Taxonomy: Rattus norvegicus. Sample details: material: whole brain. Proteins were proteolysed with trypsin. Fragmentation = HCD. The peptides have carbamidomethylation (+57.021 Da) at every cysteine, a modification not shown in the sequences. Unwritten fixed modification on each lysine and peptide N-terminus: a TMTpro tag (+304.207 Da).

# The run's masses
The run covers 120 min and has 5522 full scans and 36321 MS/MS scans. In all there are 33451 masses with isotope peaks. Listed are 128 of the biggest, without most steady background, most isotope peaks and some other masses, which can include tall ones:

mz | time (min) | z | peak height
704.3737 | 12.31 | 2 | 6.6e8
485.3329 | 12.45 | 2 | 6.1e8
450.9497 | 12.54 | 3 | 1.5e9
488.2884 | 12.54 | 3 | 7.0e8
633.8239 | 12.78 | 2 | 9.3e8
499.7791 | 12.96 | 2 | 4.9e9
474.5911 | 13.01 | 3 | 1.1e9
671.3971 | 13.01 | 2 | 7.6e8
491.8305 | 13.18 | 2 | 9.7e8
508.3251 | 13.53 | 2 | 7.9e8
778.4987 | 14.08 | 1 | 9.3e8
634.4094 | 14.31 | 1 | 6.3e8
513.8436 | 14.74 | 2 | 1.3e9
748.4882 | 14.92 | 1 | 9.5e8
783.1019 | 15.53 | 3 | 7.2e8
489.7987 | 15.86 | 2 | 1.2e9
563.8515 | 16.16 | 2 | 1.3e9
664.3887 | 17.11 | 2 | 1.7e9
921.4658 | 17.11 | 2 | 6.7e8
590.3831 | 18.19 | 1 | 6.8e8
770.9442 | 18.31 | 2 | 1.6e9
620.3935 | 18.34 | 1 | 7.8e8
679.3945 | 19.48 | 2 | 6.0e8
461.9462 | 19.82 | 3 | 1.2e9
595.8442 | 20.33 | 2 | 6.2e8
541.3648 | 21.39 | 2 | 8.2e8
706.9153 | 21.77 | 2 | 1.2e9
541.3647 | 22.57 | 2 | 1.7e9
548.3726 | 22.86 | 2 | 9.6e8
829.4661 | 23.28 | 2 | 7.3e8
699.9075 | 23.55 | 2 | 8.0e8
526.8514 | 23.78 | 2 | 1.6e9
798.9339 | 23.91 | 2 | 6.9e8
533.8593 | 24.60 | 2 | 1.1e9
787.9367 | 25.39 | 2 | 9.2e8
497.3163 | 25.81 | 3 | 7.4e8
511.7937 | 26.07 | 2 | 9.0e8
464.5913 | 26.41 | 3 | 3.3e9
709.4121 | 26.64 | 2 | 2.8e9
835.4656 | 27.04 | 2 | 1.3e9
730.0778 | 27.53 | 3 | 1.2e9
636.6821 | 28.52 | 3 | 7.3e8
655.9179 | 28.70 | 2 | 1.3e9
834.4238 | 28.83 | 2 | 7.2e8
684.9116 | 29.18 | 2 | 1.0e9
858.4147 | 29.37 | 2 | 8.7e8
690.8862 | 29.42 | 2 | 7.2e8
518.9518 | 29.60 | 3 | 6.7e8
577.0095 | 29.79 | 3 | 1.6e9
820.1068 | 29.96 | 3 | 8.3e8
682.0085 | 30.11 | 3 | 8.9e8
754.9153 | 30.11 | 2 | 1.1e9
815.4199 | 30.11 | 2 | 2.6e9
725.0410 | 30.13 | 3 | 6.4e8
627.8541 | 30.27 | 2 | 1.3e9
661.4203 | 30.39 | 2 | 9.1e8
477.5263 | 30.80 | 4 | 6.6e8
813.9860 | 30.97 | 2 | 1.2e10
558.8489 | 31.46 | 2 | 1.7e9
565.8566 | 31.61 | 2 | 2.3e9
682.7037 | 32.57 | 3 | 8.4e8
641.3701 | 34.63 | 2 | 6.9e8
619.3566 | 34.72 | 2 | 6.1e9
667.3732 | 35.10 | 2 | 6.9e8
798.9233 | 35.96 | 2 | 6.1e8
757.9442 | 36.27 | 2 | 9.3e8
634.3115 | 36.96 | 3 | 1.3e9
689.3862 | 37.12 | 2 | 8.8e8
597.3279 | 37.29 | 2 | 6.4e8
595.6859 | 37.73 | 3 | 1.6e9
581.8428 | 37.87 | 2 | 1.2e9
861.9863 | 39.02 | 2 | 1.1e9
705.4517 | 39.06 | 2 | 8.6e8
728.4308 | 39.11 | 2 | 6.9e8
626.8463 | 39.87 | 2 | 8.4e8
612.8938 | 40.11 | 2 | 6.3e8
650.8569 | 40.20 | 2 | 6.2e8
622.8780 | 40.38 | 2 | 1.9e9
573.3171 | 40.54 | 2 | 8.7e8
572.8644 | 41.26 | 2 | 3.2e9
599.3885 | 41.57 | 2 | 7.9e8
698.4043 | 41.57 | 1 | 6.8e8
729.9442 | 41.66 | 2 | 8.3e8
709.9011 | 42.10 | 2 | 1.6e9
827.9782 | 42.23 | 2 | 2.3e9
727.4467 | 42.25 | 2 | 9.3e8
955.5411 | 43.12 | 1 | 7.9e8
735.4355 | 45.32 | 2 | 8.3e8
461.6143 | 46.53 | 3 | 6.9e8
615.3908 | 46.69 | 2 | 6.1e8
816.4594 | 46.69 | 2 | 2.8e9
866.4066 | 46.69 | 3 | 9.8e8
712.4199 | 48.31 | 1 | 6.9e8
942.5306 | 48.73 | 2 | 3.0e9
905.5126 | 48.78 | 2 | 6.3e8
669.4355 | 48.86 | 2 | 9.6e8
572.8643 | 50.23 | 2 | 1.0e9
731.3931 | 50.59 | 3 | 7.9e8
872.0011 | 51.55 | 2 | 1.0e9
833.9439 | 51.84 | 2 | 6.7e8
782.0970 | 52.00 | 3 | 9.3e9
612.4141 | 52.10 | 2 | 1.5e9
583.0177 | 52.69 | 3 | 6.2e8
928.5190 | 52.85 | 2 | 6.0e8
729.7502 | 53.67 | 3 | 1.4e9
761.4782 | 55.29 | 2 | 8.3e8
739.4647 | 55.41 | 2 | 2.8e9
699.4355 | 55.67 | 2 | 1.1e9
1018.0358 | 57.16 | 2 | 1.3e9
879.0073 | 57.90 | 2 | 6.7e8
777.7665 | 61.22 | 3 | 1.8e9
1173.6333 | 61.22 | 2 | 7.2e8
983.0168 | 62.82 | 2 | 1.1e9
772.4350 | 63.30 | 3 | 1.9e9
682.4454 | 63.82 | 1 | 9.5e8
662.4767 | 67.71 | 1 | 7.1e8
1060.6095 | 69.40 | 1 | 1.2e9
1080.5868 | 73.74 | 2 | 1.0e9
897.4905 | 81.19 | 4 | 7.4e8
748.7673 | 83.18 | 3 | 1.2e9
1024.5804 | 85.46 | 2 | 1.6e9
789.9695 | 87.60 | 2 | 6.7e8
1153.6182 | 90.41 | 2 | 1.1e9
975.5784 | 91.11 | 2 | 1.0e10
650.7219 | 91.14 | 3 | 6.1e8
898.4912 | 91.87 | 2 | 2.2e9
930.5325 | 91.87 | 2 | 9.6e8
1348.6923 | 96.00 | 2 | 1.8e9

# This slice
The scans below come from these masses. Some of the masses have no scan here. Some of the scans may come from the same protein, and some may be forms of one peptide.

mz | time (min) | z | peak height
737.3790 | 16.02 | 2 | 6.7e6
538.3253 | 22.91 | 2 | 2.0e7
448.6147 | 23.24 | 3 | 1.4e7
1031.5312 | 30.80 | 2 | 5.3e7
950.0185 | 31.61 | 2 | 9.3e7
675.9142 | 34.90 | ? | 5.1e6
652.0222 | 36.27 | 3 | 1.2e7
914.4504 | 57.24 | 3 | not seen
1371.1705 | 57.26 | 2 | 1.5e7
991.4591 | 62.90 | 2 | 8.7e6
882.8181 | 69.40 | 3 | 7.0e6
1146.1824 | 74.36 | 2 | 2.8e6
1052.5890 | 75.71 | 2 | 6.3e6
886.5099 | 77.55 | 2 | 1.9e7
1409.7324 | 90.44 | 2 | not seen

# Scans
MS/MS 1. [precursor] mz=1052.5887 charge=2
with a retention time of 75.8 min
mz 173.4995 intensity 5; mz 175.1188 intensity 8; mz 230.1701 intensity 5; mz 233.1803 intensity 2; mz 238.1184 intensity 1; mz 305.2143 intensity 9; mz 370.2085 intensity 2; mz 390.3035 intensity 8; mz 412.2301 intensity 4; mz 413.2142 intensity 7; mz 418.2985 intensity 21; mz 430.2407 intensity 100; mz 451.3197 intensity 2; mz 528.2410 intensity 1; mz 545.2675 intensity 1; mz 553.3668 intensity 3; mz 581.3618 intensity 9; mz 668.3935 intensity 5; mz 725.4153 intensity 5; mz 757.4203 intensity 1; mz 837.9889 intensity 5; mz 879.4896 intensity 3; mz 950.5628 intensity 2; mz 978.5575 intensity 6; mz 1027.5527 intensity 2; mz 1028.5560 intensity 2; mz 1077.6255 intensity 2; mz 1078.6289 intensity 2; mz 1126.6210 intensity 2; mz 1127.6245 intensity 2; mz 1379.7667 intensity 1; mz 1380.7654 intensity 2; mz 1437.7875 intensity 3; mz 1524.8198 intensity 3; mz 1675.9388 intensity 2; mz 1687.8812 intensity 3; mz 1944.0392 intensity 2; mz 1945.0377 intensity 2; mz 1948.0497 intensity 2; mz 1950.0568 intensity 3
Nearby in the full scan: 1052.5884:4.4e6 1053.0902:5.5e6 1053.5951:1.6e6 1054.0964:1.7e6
Ranked matches:
  LYSGPGVVGNVLVDPSAR	0.99
What each peak is: 175.1188 (y1); 430.2407 (y4); 545.2675 (y5); 757.4203 (y7); 1027.5527 (y10); 1126.6210 (y11); 1379.7667 (y14); 418.2985 (b1); 581.3618 (b2); 668.3935 (b3); 725.4153 (b4); 879.4896 (b6); 978.5575 (b7); 1077.6255 (b8); 412.2301 (y4-H2O); 413.2142 (y4-NH3); 528.2410 (y5-NH3); 390.3035 (a1); 553.3668 (a2); 950.5628 (a7); 370.2085 (int(VVGN)); 305.2143 (whole tag); 1028.5560 (y10 iso1); 1078.6289 (b8 iso1); 1127.6245 (y11 iso1)

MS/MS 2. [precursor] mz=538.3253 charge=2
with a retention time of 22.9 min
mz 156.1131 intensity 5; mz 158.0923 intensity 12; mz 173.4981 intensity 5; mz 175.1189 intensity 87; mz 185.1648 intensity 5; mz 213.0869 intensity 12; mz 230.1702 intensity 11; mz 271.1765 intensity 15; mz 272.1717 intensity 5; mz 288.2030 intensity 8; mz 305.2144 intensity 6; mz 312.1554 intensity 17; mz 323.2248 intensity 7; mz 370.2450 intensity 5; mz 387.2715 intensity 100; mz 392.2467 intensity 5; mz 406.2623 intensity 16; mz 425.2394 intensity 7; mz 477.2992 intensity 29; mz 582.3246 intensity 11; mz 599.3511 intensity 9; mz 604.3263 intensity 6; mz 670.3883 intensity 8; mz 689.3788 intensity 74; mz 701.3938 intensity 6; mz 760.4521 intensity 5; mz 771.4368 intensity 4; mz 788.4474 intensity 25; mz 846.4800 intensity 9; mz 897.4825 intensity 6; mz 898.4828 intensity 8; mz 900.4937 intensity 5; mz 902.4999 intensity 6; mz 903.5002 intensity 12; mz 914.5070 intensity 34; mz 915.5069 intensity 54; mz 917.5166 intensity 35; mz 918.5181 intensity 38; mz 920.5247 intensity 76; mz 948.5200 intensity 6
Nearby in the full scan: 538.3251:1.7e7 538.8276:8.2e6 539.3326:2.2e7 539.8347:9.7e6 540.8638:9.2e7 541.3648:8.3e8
Ranked matches:
  TAPDVLR	0.95
What each peak is: 175.1189 (y1); 288.2030 (y2); 387.2715 (y3); 599.3511 (y5); 670.3883 (y6); 406.2623 (b1); 477.2992 (b2); 689.3788 (b4); 788.4474 (b5); 158.0923 (y1-NH3); 271.1765 (y2-NH3); 370.2450 (y3-NH3); 582.3246 (y5-NH3); 760.4521 (a5); 213.0869 (int(PD)); 312.1554 (int(PDV)); 425.2394 (int(PDVL)); 305.2144 (whole tag)

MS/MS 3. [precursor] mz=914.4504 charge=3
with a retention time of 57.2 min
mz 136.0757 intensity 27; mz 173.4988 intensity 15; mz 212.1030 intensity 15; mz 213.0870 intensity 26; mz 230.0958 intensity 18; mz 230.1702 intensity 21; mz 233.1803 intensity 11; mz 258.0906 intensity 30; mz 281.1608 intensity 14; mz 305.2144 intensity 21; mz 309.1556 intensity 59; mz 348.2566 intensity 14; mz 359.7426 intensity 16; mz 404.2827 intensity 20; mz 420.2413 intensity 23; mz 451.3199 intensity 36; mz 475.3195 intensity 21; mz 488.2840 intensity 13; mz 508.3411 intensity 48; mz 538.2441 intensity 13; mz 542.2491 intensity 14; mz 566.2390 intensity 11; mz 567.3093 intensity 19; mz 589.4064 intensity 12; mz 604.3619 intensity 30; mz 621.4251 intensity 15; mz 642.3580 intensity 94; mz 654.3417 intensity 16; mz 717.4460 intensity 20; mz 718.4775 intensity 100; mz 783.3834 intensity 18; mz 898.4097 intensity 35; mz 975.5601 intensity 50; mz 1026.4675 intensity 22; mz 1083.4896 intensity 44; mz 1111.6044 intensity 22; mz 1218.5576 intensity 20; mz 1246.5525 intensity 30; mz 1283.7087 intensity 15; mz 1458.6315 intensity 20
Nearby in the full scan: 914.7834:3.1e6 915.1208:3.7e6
Ranked matches:
  DFSEDQGYPDPPNPCPLGK	0.99
What each peak is: 451.3199 (y1); 508.3411 (y2); 621.4251 (y3); 718.4775 (y4); 359.7426 (y4^2); 975.5601 (y6); 488.2840 (y6^2); 1283.7087 (y9); 642.3580 (y9^2); 420.2413 (b1); 567.3093 (b2); 654.3417 (b3); 783.3834 (b4); 898.4097 (b5); 1026.4675 (b6); 1083.4896 (b7); 1246.5525 (b8); 1458.6315 (b10); 1218.5576 (a8); 212.1030 (int(PN)); 213.0870 (int(PD)); 230.0958 (int(PC-CO)); 258.0906 (int(PC)); 309.1556 (int(PPN)); 566.2390 (int(PPNPC)); 136.0757 (imm(Y)); 305.2144 (whole tag)

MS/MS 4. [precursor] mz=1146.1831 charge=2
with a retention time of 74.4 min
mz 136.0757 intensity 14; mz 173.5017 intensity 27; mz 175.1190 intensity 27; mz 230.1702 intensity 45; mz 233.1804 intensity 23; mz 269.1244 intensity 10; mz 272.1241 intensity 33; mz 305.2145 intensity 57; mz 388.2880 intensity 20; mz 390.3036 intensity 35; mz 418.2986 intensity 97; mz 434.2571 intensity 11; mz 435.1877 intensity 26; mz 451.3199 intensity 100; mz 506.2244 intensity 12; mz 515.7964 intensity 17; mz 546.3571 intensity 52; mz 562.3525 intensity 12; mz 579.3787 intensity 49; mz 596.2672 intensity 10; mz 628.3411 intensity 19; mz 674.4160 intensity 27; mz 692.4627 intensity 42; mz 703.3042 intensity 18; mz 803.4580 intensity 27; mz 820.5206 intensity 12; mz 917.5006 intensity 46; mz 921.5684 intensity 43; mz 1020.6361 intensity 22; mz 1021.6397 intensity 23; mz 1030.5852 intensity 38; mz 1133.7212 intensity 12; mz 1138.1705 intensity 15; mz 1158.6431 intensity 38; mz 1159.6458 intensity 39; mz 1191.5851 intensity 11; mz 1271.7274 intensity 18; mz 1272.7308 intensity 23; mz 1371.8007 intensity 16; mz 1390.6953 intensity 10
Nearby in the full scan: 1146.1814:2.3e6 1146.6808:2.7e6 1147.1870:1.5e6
Ranked matches:
  LQQENLQIVTQLQK	0.99
What each peak is: 451.3199 (y1); 579.3787 (y2); 692.4627 (y3); 820.5206 (y4); 921.5684 (y5); 1020.6361 (y6); 1133.7212 (y7); 418.2986 (b1); 546.3571 (b2); 674.4160 (b3); 803.4580 (b4); 917.5006 (b5); 1030.5852 (b6); 1158.6431 (b7); 1271.7274 (b8); 562.3525 (y2-NH3); 390.3036 (a1); 305.2145 (whole tag); 1021.6397 (y6 iso1); 1159.6458 (b7 iso1); 1272.7308 (b8 iso1)

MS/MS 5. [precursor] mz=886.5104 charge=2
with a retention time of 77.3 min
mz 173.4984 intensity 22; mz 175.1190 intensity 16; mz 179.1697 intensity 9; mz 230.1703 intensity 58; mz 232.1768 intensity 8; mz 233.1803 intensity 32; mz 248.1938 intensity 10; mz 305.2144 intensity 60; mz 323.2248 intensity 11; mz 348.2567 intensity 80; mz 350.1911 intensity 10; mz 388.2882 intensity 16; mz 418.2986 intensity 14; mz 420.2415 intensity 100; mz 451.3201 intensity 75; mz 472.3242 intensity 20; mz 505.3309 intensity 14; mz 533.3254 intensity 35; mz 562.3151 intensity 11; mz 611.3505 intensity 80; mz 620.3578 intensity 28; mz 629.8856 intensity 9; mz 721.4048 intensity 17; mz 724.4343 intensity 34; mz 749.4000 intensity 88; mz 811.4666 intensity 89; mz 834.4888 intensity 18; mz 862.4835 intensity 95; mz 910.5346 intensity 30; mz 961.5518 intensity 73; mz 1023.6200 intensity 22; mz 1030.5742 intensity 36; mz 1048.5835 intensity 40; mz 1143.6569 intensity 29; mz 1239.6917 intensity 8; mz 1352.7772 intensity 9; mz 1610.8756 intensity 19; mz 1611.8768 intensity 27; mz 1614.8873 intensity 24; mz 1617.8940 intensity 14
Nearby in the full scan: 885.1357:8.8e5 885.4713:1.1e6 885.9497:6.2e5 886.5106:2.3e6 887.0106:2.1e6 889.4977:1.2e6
Ranked matches:
  DLSELVSICK	0.99
What each peak is: 451.3201 (y1); 611.3505 (y2); 724.4343 (y3); 811.4666 (y4); 910.5346 (y5); 1023.6200 (y6); 1239.6917 (y8); 1352.7772 (y9); 420.2415 (b1); 533.3254 (b2); 620.3578 (b3); 749.4000 (b4); 862.4835 (b5); 961.5518 (b6); 1048.5835 (b7); 1030.5742 (b7-H2O); 1143.6569 (b8-H2O); 505.3309 (a2); 721.4048 (a4); 834.4888 (a5); 305.2144 (whole tag)

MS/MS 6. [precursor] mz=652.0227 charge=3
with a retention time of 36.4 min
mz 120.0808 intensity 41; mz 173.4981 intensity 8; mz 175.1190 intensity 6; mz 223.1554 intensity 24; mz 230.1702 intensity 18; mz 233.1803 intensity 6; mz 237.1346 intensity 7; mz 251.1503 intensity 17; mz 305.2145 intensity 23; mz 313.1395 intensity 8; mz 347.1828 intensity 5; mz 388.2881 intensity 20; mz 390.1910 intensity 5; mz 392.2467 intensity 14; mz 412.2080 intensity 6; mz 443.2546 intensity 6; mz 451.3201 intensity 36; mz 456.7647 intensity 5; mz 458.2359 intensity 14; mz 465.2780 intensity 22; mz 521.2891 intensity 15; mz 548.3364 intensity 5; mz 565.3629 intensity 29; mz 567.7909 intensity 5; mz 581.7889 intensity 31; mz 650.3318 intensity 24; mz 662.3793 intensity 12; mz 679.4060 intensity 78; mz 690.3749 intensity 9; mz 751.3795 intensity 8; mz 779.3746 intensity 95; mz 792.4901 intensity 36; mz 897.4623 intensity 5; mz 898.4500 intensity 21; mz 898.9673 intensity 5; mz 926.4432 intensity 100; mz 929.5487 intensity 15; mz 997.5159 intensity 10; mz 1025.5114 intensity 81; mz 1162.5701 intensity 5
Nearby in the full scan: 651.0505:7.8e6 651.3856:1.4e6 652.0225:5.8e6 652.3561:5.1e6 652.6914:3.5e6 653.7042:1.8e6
Ranked matches:
  SEEEFVHINNK	0.99
What each peak is: 451.3201 (y1); 565.3629 (y2); 679.4060 (y3); 792.4901 (y4); 929.5487 (y5); 465.2780 (y5^2); 392.2467 (b1); 521.2891 (b2); 650.3318 (b3); 779.3746 (b4); 926.4432 (b5); 1025.5114 (b6); 1162.5701 (b7); 581.7889 (b7^2); 548.3364 (y2-NH3); 662.3793 (y3-NH3); 456.7647 (y5-NH3^2); 751.3795 (a4); 898.4500 (a5); 997.5159 (a6); 223.1554 (int(HI-CO)); 237.1346 (int(VH)); 251.1503 (int(HI)); 120.0808 (imm(F)); 305.2145 (whole tag)

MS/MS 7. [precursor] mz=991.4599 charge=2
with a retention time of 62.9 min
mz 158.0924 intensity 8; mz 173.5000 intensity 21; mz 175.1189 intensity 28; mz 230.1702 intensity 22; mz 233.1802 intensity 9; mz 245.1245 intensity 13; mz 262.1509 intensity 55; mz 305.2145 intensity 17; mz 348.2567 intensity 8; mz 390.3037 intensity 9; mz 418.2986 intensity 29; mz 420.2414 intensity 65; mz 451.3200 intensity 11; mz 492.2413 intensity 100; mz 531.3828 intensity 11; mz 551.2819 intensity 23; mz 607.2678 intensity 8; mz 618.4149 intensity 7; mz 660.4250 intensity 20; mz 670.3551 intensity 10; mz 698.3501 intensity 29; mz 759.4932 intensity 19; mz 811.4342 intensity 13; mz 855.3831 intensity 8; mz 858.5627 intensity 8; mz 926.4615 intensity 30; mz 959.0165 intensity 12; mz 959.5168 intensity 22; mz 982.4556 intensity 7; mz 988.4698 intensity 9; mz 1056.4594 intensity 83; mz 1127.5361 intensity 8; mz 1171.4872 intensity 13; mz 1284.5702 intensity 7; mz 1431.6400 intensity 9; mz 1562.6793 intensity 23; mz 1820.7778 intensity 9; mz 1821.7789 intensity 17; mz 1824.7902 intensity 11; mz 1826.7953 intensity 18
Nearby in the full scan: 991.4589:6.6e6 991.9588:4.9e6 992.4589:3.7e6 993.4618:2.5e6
Ranked matches:
  DMFLDSNFTDTESR	0.99
What each peak is: 175.1189 (y1); 262.1509 (y2); 492.2413 (y4); 607.2678 (y5); 855.3831 (y7); 1056.4594 (y9); 1171.4872 (y10); 1284.5702 (y11); 1431.6400 (y12); 1562.6793 (y13); 420.2414 (b1); 551.2819 (b2); 698.3501 (b3); 811.4342 (b4); 926.4615 (b5); 1127.5361 (b7); 158.0924 (y1-NH3); 245.1245 (y2-NH3); 670.3551 (a3); 982.4556 (p-H2O^2); 305.2145 (whole tag)

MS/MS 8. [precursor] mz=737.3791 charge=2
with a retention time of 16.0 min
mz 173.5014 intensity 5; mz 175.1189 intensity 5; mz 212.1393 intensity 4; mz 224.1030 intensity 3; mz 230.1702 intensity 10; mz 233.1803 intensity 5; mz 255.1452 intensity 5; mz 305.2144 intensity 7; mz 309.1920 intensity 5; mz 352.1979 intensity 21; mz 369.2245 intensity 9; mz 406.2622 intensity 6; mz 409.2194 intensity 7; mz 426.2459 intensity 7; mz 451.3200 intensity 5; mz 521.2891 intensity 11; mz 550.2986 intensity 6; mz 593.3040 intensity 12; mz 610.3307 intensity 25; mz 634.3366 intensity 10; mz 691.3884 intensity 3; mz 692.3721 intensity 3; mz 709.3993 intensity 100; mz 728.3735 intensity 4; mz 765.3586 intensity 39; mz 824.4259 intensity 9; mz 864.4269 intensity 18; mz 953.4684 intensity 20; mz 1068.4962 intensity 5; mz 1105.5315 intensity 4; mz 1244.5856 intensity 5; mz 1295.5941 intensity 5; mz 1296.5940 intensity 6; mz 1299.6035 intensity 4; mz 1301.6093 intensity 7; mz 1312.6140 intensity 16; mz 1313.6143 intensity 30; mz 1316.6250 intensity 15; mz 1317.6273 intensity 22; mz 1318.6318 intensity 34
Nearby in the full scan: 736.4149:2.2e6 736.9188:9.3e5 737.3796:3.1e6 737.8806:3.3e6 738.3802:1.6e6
Ranked matches:
  TDEDVPSGPPR	0.99
What each peak is: 175.1189 (y1); 369.2245 (y3); 426.2459 (y4); 610.3307 (y6); 709.3993 (y7); 824.4259 (y8); 953.4684 (y9); 1068.4962 (y10); 406.2622 (b1); 521.2891 (b2); 765.3586 (b4); 864.4269 (b5); 1105.5315 (b8); 255.1452 (y2-NH3); 352.1979 (y3-NH3); 409.2194 (y4-NH3); 593.3040 (y6-NH3); 691.3884 (y7-H2O); 692.3721 (y7-NH3); 728.3735 (p-H2O^2); 305.2144 (whole tag)

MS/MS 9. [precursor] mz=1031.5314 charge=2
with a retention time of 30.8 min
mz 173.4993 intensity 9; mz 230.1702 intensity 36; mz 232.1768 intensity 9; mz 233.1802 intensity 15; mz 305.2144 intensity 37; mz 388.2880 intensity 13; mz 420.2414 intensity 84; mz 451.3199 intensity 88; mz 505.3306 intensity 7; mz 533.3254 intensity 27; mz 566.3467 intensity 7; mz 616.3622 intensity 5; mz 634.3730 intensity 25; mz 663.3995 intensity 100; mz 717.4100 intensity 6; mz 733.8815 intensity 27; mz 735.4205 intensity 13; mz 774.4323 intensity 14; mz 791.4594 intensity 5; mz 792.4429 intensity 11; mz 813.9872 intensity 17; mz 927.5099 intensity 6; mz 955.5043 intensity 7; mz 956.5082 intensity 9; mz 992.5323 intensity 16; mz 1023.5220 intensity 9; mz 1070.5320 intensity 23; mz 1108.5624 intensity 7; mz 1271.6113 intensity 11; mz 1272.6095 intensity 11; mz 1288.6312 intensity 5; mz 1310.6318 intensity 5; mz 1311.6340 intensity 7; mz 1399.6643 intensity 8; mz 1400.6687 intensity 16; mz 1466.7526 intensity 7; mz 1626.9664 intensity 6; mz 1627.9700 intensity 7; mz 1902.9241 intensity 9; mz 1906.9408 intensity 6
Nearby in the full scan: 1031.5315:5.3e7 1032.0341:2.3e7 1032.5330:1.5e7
Ranked matches:
  DLTTGYDSNQPDK	0.99
What each peak is: 451.3199 (y1); 566.3467 (y2); 663.3995 (y3); 791.4594 (y4); 992.5323 (y6); 420.2414 (b1); 533.3254 (b2); 634.3730 (b3); 735.4205 (b4); 792.4429 (b5); 955.5043 (b6); 1070.5320 (b7); 1271.6113 (b9); 1399.6643 (b10); 616.3622 (b3-H2O); 717.4100 (b4-H2O); 774.4323 (b5-H2O); 505.3306 (a2); 927.5099 (a6); 305.2144 (whole tag); 1272.6095 (b9 iso1)

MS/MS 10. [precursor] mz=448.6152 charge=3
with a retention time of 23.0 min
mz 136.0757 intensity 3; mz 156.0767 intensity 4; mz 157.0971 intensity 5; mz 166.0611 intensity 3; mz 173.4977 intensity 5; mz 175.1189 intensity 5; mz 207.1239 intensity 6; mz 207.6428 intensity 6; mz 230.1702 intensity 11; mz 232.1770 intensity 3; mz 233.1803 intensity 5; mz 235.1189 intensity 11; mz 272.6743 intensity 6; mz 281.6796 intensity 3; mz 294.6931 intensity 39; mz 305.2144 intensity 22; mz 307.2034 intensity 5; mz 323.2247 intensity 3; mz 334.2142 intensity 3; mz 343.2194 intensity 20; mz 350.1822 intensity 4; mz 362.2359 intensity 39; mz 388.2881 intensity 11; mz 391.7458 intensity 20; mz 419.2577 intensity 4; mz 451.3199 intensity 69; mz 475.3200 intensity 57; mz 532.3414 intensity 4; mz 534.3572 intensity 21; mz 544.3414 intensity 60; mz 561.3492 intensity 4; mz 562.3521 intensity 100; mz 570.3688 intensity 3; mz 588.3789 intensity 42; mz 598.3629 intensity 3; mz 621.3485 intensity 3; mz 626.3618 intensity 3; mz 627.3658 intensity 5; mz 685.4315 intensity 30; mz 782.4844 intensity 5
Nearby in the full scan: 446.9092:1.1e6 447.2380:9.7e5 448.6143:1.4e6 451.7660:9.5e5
Ranked matches:
  GLSPPHK	0.99
What each peak is: 451.3199 (y1); 588.3789 (y2); 294.6931 (y2^2); 685.4315 (y3); 343.2194 (y3^2); 782.4844 (y4); 391.7458 (y4^2); 362.2359 (b1); 475.3200 (b2); 562.3521 (b3); 570.3688 (y2-H2O); 544.3414 (b3-H2O); 534.3572 (a3); 207.1239 (int(PH-CO)); 235.1189 (int(PH)); 305.2144 (whole tag)

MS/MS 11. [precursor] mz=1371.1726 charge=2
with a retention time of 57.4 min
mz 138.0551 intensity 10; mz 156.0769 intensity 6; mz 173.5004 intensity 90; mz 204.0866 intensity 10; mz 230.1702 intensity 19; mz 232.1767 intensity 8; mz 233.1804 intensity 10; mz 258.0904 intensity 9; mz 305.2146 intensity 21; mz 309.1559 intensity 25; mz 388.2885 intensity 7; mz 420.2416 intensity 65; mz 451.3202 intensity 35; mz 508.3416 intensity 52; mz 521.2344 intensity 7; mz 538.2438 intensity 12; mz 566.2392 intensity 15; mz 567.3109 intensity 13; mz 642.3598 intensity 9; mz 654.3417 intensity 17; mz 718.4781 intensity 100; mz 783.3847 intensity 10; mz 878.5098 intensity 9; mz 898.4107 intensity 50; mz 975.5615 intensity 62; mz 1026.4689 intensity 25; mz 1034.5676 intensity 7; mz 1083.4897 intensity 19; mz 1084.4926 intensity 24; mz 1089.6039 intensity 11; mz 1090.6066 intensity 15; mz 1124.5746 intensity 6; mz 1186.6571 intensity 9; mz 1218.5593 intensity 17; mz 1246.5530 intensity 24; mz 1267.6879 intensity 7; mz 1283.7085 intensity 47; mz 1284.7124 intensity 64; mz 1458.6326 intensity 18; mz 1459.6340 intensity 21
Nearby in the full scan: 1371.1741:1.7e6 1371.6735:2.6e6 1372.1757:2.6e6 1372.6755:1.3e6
Same neutral mass as scan 3, in a different charge state and at about the same time. The peaks in common include scan 3's b8, b10, y1, y2, y4, y6, y9 and y9^2.
Ranked matches:
  DFSEDQGYPDPPNPCPLGK	0.99
What each peak is: 451.3202 (y1); 508.3416 (y2); 718.4781 (y4); 878.5098 (y5); 975.5615 (y6); 1089.6039 (y7); 1186.6571 (y8); 1283.7085 (y9); 642.3598 (y9^2); 420.2416 (b1); 567.3109 (b2); 654.3417 (b3); 783.3847 (b4); 898.4107 (b5); 1026.4689 (b6); 1083.4897 (b7); 1246.5530 (b8); 1458.6326 (b10); 1218.5593 (a8); 258.0904 (int(PC)); 309.1559 (int(PPN)); 521.2344 (int(PDPPN)); 566.2392 (int(PPNPC)); 305.2146 (whole tag); 1084.4926 (b7 iso1); 1284.7124 (y9 iso1); 1459.6340 (b10 iso1)

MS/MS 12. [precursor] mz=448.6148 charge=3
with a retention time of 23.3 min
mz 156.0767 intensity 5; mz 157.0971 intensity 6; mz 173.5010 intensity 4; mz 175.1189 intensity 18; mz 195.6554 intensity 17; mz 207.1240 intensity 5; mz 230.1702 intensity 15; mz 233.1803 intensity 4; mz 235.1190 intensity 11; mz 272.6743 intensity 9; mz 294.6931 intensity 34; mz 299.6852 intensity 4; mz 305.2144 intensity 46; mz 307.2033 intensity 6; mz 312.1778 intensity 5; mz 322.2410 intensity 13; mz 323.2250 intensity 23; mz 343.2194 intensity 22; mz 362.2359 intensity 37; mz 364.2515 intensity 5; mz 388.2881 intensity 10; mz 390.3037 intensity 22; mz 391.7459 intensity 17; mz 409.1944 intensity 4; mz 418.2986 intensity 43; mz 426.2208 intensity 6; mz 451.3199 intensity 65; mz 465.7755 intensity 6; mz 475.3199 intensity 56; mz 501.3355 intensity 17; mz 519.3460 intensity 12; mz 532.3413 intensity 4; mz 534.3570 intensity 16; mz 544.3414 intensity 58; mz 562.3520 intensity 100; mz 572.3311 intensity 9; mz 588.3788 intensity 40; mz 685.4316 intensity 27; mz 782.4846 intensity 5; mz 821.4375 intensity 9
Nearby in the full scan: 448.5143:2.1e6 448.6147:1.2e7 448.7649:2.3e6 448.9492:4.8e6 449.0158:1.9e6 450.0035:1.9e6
The same precursor as scan 10 and at about the same time. Shared peaks include that scan's b3, y1, y2, y2^2, y3, y3^2, y4 and y4^2.
Ranked matches:
  GLSPPHK	0.99
What each peak is: 451.3199 (y1); 588.3788 (y2); 294.6931 (y2^2); 685.4316 (y3); 343.2194 (y3^2); 782.4846 (y4); 391.7459 (y4^2); 362.2359 (b1); 475.3199 (b2); 562.3520 (b3); 544.3414 (b3-H2O); 534.3570 (a3); 207.1240 (int(PH-CO)); 235.1190 (int(PH)); 305.2144 (whole tag)

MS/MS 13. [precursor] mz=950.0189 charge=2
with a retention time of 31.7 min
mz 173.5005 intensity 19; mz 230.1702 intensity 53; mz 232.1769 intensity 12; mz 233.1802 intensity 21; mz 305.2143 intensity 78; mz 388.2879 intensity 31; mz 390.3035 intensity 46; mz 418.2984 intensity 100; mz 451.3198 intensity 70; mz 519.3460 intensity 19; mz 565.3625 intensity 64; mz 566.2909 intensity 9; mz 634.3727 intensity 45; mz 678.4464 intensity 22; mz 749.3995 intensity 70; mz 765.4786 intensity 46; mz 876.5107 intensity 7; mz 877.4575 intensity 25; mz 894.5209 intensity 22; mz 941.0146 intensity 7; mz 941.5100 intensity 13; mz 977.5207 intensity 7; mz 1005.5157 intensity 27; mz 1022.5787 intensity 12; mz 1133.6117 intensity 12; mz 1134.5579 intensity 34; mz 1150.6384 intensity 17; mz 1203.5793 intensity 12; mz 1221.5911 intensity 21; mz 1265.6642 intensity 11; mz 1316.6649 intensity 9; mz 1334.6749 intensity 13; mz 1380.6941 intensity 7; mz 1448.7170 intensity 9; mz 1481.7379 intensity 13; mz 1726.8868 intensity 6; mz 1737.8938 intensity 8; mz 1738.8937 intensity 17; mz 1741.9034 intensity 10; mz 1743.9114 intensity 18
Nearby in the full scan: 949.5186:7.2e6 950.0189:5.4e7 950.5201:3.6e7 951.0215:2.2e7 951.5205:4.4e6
Ranked matches:
  ITDDQQESLNK	0.99
What each peak is: 451.3198 (y1); 565.3625 (y2); 678.4464 (y3); 765.4786 (y4); 894.5209 (y5); 1022.5787 (y6); 1150.6384 (y7); 1265.6642 (y8); 1380.6941 (y9); 1481.7379 (y10); 418.2984 (b1); 519.3460 (b2); 634.3727 (b3); 749.3995 (b4); 877.4575 (b5); 1005.5157 (b6); 1134.5579 (b7); 1221.5911 (b8); 1334.6749 (b9); 1448.7170 (b10); 876.5107 (y5-H2O); 1133.6117 (y7-NH3); 1203.5793 (b8-H2O); 1316.6649 (b9-H2O); 390.3035 (a1); 977.5207 (a6); 941.0146 (p-H2O^2); 941.5100 (p-NH3^2); 305.2143 (whole tag)

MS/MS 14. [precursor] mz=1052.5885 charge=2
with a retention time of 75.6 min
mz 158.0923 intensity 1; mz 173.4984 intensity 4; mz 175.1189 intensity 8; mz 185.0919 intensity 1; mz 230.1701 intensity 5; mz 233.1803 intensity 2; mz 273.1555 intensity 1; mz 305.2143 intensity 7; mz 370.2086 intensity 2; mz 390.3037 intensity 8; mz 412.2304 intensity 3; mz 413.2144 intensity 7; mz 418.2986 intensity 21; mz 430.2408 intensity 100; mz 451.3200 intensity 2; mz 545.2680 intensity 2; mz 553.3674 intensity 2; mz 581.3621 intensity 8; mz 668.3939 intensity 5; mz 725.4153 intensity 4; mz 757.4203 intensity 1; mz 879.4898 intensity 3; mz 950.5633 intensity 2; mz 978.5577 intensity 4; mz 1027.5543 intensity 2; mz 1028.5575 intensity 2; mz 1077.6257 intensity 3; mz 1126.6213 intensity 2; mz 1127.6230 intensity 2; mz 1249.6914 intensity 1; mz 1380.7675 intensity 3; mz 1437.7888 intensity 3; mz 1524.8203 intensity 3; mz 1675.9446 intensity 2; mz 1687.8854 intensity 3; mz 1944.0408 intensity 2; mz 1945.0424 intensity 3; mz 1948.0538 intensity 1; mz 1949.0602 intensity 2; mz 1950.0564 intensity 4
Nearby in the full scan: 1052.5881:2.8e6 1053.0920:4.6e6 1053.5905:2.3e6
The same precursor as scan 1 and at about the same time. Shared peaks include scan 1's b7, b8, y1, y4, y5, y7, y10 and y11.
Ranked matches:
  LYSGPGVVGNVLVDPSAR	0.99
What each peak is: 175.1189 (y1); 430.2408 (y4); 545.2680 (y5); 757.4203 (y7); 1027.5543 (y10); 1126.6213 (y11); 418.2986 (b1); 581.3621 (b2); 668.3939 (b3); 725.4153 (b4); 879.4898 (b6); 978.5577 (b7); 1077.6257 (b8); 158.0923 (y1-NH3); 412.2304 (y4-H2O); 413.2144 (y4-NH3); 390.3037 (a1); 553.3674 (a2); 950.5633 (a7); 185.0919 (int(PS)); 370.2086 (int(VVGN)); 305.2143 (whole tag); 1127.6230 (y11 iso1)

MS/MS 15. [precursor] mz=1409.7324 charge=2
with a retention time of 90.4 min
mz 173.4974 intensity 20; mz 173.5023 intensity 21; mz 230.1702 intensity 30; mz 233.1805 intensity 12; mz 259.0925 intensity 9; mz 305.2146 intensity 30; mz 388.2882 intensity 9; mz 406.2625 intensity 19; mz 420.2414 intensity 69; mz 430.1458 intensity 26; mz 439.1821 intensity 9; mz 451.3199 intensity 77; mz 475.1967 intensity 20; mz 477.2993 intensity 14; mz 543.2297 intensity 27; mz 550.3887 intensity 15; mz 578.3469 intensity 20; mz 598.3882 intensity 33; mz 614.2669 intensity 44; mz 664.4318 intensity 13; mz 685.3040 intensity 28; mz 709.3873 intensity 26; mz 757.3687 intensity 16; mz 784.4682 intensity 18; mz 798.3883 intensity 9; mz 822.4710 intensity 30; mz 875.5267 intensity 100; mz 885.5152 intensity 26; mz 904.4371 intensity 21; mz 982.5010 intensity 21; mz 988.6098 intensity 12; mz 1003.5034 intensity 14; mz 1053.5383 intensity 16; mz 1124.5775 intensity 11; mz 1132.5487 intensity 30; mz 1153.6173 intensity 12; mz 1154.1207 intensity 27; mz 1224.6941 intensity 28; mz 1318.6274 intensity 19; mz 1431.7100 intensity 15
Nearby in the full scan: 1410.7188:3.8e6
Ranked matches:
  TATMLCAASGNPDPEITWFK	0.90
What each peak is: 451.3199 (y1); 598.3882 (y2); 784.4682 (y3); 885.5152 (y4); 1224.6941 (y7); 406.2625 (b1); 477.2993 (b2); 578.3469 (b3); 709.3873 (b4); 822.4710 (b5); 982.5010 (b6); 1053.5383 (b7); 1124.5775 (b8); 439.1821 (int(PDPE)); 305.2146 (whole tag)

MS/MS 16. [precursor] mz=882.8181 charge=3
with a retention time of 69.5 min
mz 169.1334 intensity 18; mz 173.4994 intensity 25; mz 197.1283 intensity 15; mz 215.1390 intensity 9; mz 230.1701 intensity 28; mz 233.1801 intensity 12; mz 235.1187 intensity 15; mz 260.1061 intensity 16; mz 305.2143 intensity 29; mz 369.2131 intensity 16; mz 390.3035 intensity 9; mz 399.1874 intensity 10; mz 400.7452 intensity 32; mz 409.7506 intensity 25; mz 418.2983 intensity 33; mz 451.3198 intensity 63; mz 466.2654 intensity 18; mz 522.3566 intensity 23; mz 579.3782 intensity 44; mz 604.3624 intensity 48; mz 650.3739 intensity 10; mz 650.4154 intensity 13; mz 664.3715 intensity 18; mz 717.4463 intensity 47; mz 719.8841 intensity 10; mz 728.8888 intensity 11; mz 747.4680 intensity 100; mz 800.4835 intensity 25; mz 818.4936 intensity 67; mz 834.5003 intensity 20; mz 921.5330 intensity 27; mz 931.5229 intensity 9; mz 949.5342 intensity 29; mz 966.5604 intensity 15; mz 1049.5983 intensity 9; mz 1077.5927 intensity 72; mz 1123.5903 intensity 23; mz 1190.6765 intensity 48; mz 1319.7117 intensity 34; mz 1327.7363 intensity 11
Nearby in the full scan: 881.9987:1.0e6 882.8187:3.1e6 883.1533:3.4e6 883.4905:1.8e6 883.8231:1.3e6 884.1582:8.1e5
Ranked matches:
  LGELTMQLHPVSDSSPAGAK	0.99
What each peak is: 451.3198 (y1); 522.3566 (y2); 579.3782 (y3); 650.4154 (y4); 747.4680 (y5); 834.5003 (y6); 921.5330 (y7); 1123.5903 (y9); 1319.7117 (y11); 728.8888 (y12^2); 418.2983 (b1); 604.3624 (b3); 717.4463 (b4); 818.4936 (b5); 949.5342 (b6); 1077.5927 (b7); 1190.6765 (b8); 1327.7363 (b9); 664.3715 (b9^2); 719.8841 (y12-H2O^2); 800.4835 (b5-H2O); 931.5229 (b6-H2O); 390.3035 (a1); 1049.5983 (a7); 169.1334 (int(PV-CO)); 197.1283 (int(PV)); 215.1390 (int(LT)); 235.1187 (int(HP)); 260.1061 (int(MQ)); 399.1874 (int(PVSD)); 305.2143 (whole tag)

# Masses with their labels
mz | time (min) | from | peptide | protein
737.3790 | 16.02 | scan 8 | TDEDVPSGPPR | Ptprd
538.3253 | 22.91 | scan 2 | TAPDVLR | Ptprd
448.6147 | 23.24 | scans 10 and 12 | GLSPPHK | Macrod2
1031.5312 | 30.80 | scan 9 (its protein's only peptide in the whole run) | DLTTGYDSNQPDK | Pgm2 (rests on one peptide)
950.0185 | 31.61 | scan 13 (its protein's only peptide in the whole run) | ITDDQQESLNK | Ssb (rests on one peptide)
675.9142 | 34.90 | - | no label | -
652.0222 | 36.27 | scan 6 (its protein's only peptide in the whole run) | SEEEFVHINNK | Kars1 (rests on one peptide)
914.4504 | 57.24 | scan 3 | DFSEDQGYPDPPNPCPLGK | Scg5
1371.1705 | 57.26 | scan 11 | DFSEDQGYPDPPNPCPLGK | Scg5
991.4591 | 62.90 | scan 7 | DMFLDSNFTDTESR | Map3k5
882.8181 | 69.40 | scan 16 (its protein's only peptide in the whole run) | LGELTMQLHPVSDSSPAGAK | Rnasek (rests on one peptide)
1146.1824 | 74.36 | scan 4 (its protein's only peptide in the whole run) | LQQENLQIVTQLQK | Nek9 (rests on one peptide)
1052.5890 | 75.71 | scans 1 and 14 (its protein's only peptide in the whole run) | LYSGPGVVGNVLVDPSAR | Gmppb (rests on one peptide)
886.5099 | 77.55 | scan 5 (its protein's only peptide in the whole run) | DLSELVSICK | Plcl2 (rests on one peptide)
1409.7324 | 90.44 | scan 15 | TATMLCAASGNPDPEITWFK | Ptprd

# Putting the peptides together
- Scans 2, 8 and 15: 3 peptides of protein-tyrosine-phosphatase (Ptprd, A0ABK0KWI0). These scans cover residues 149-168, 713-723 and 1102-1108 of its 1915 residues.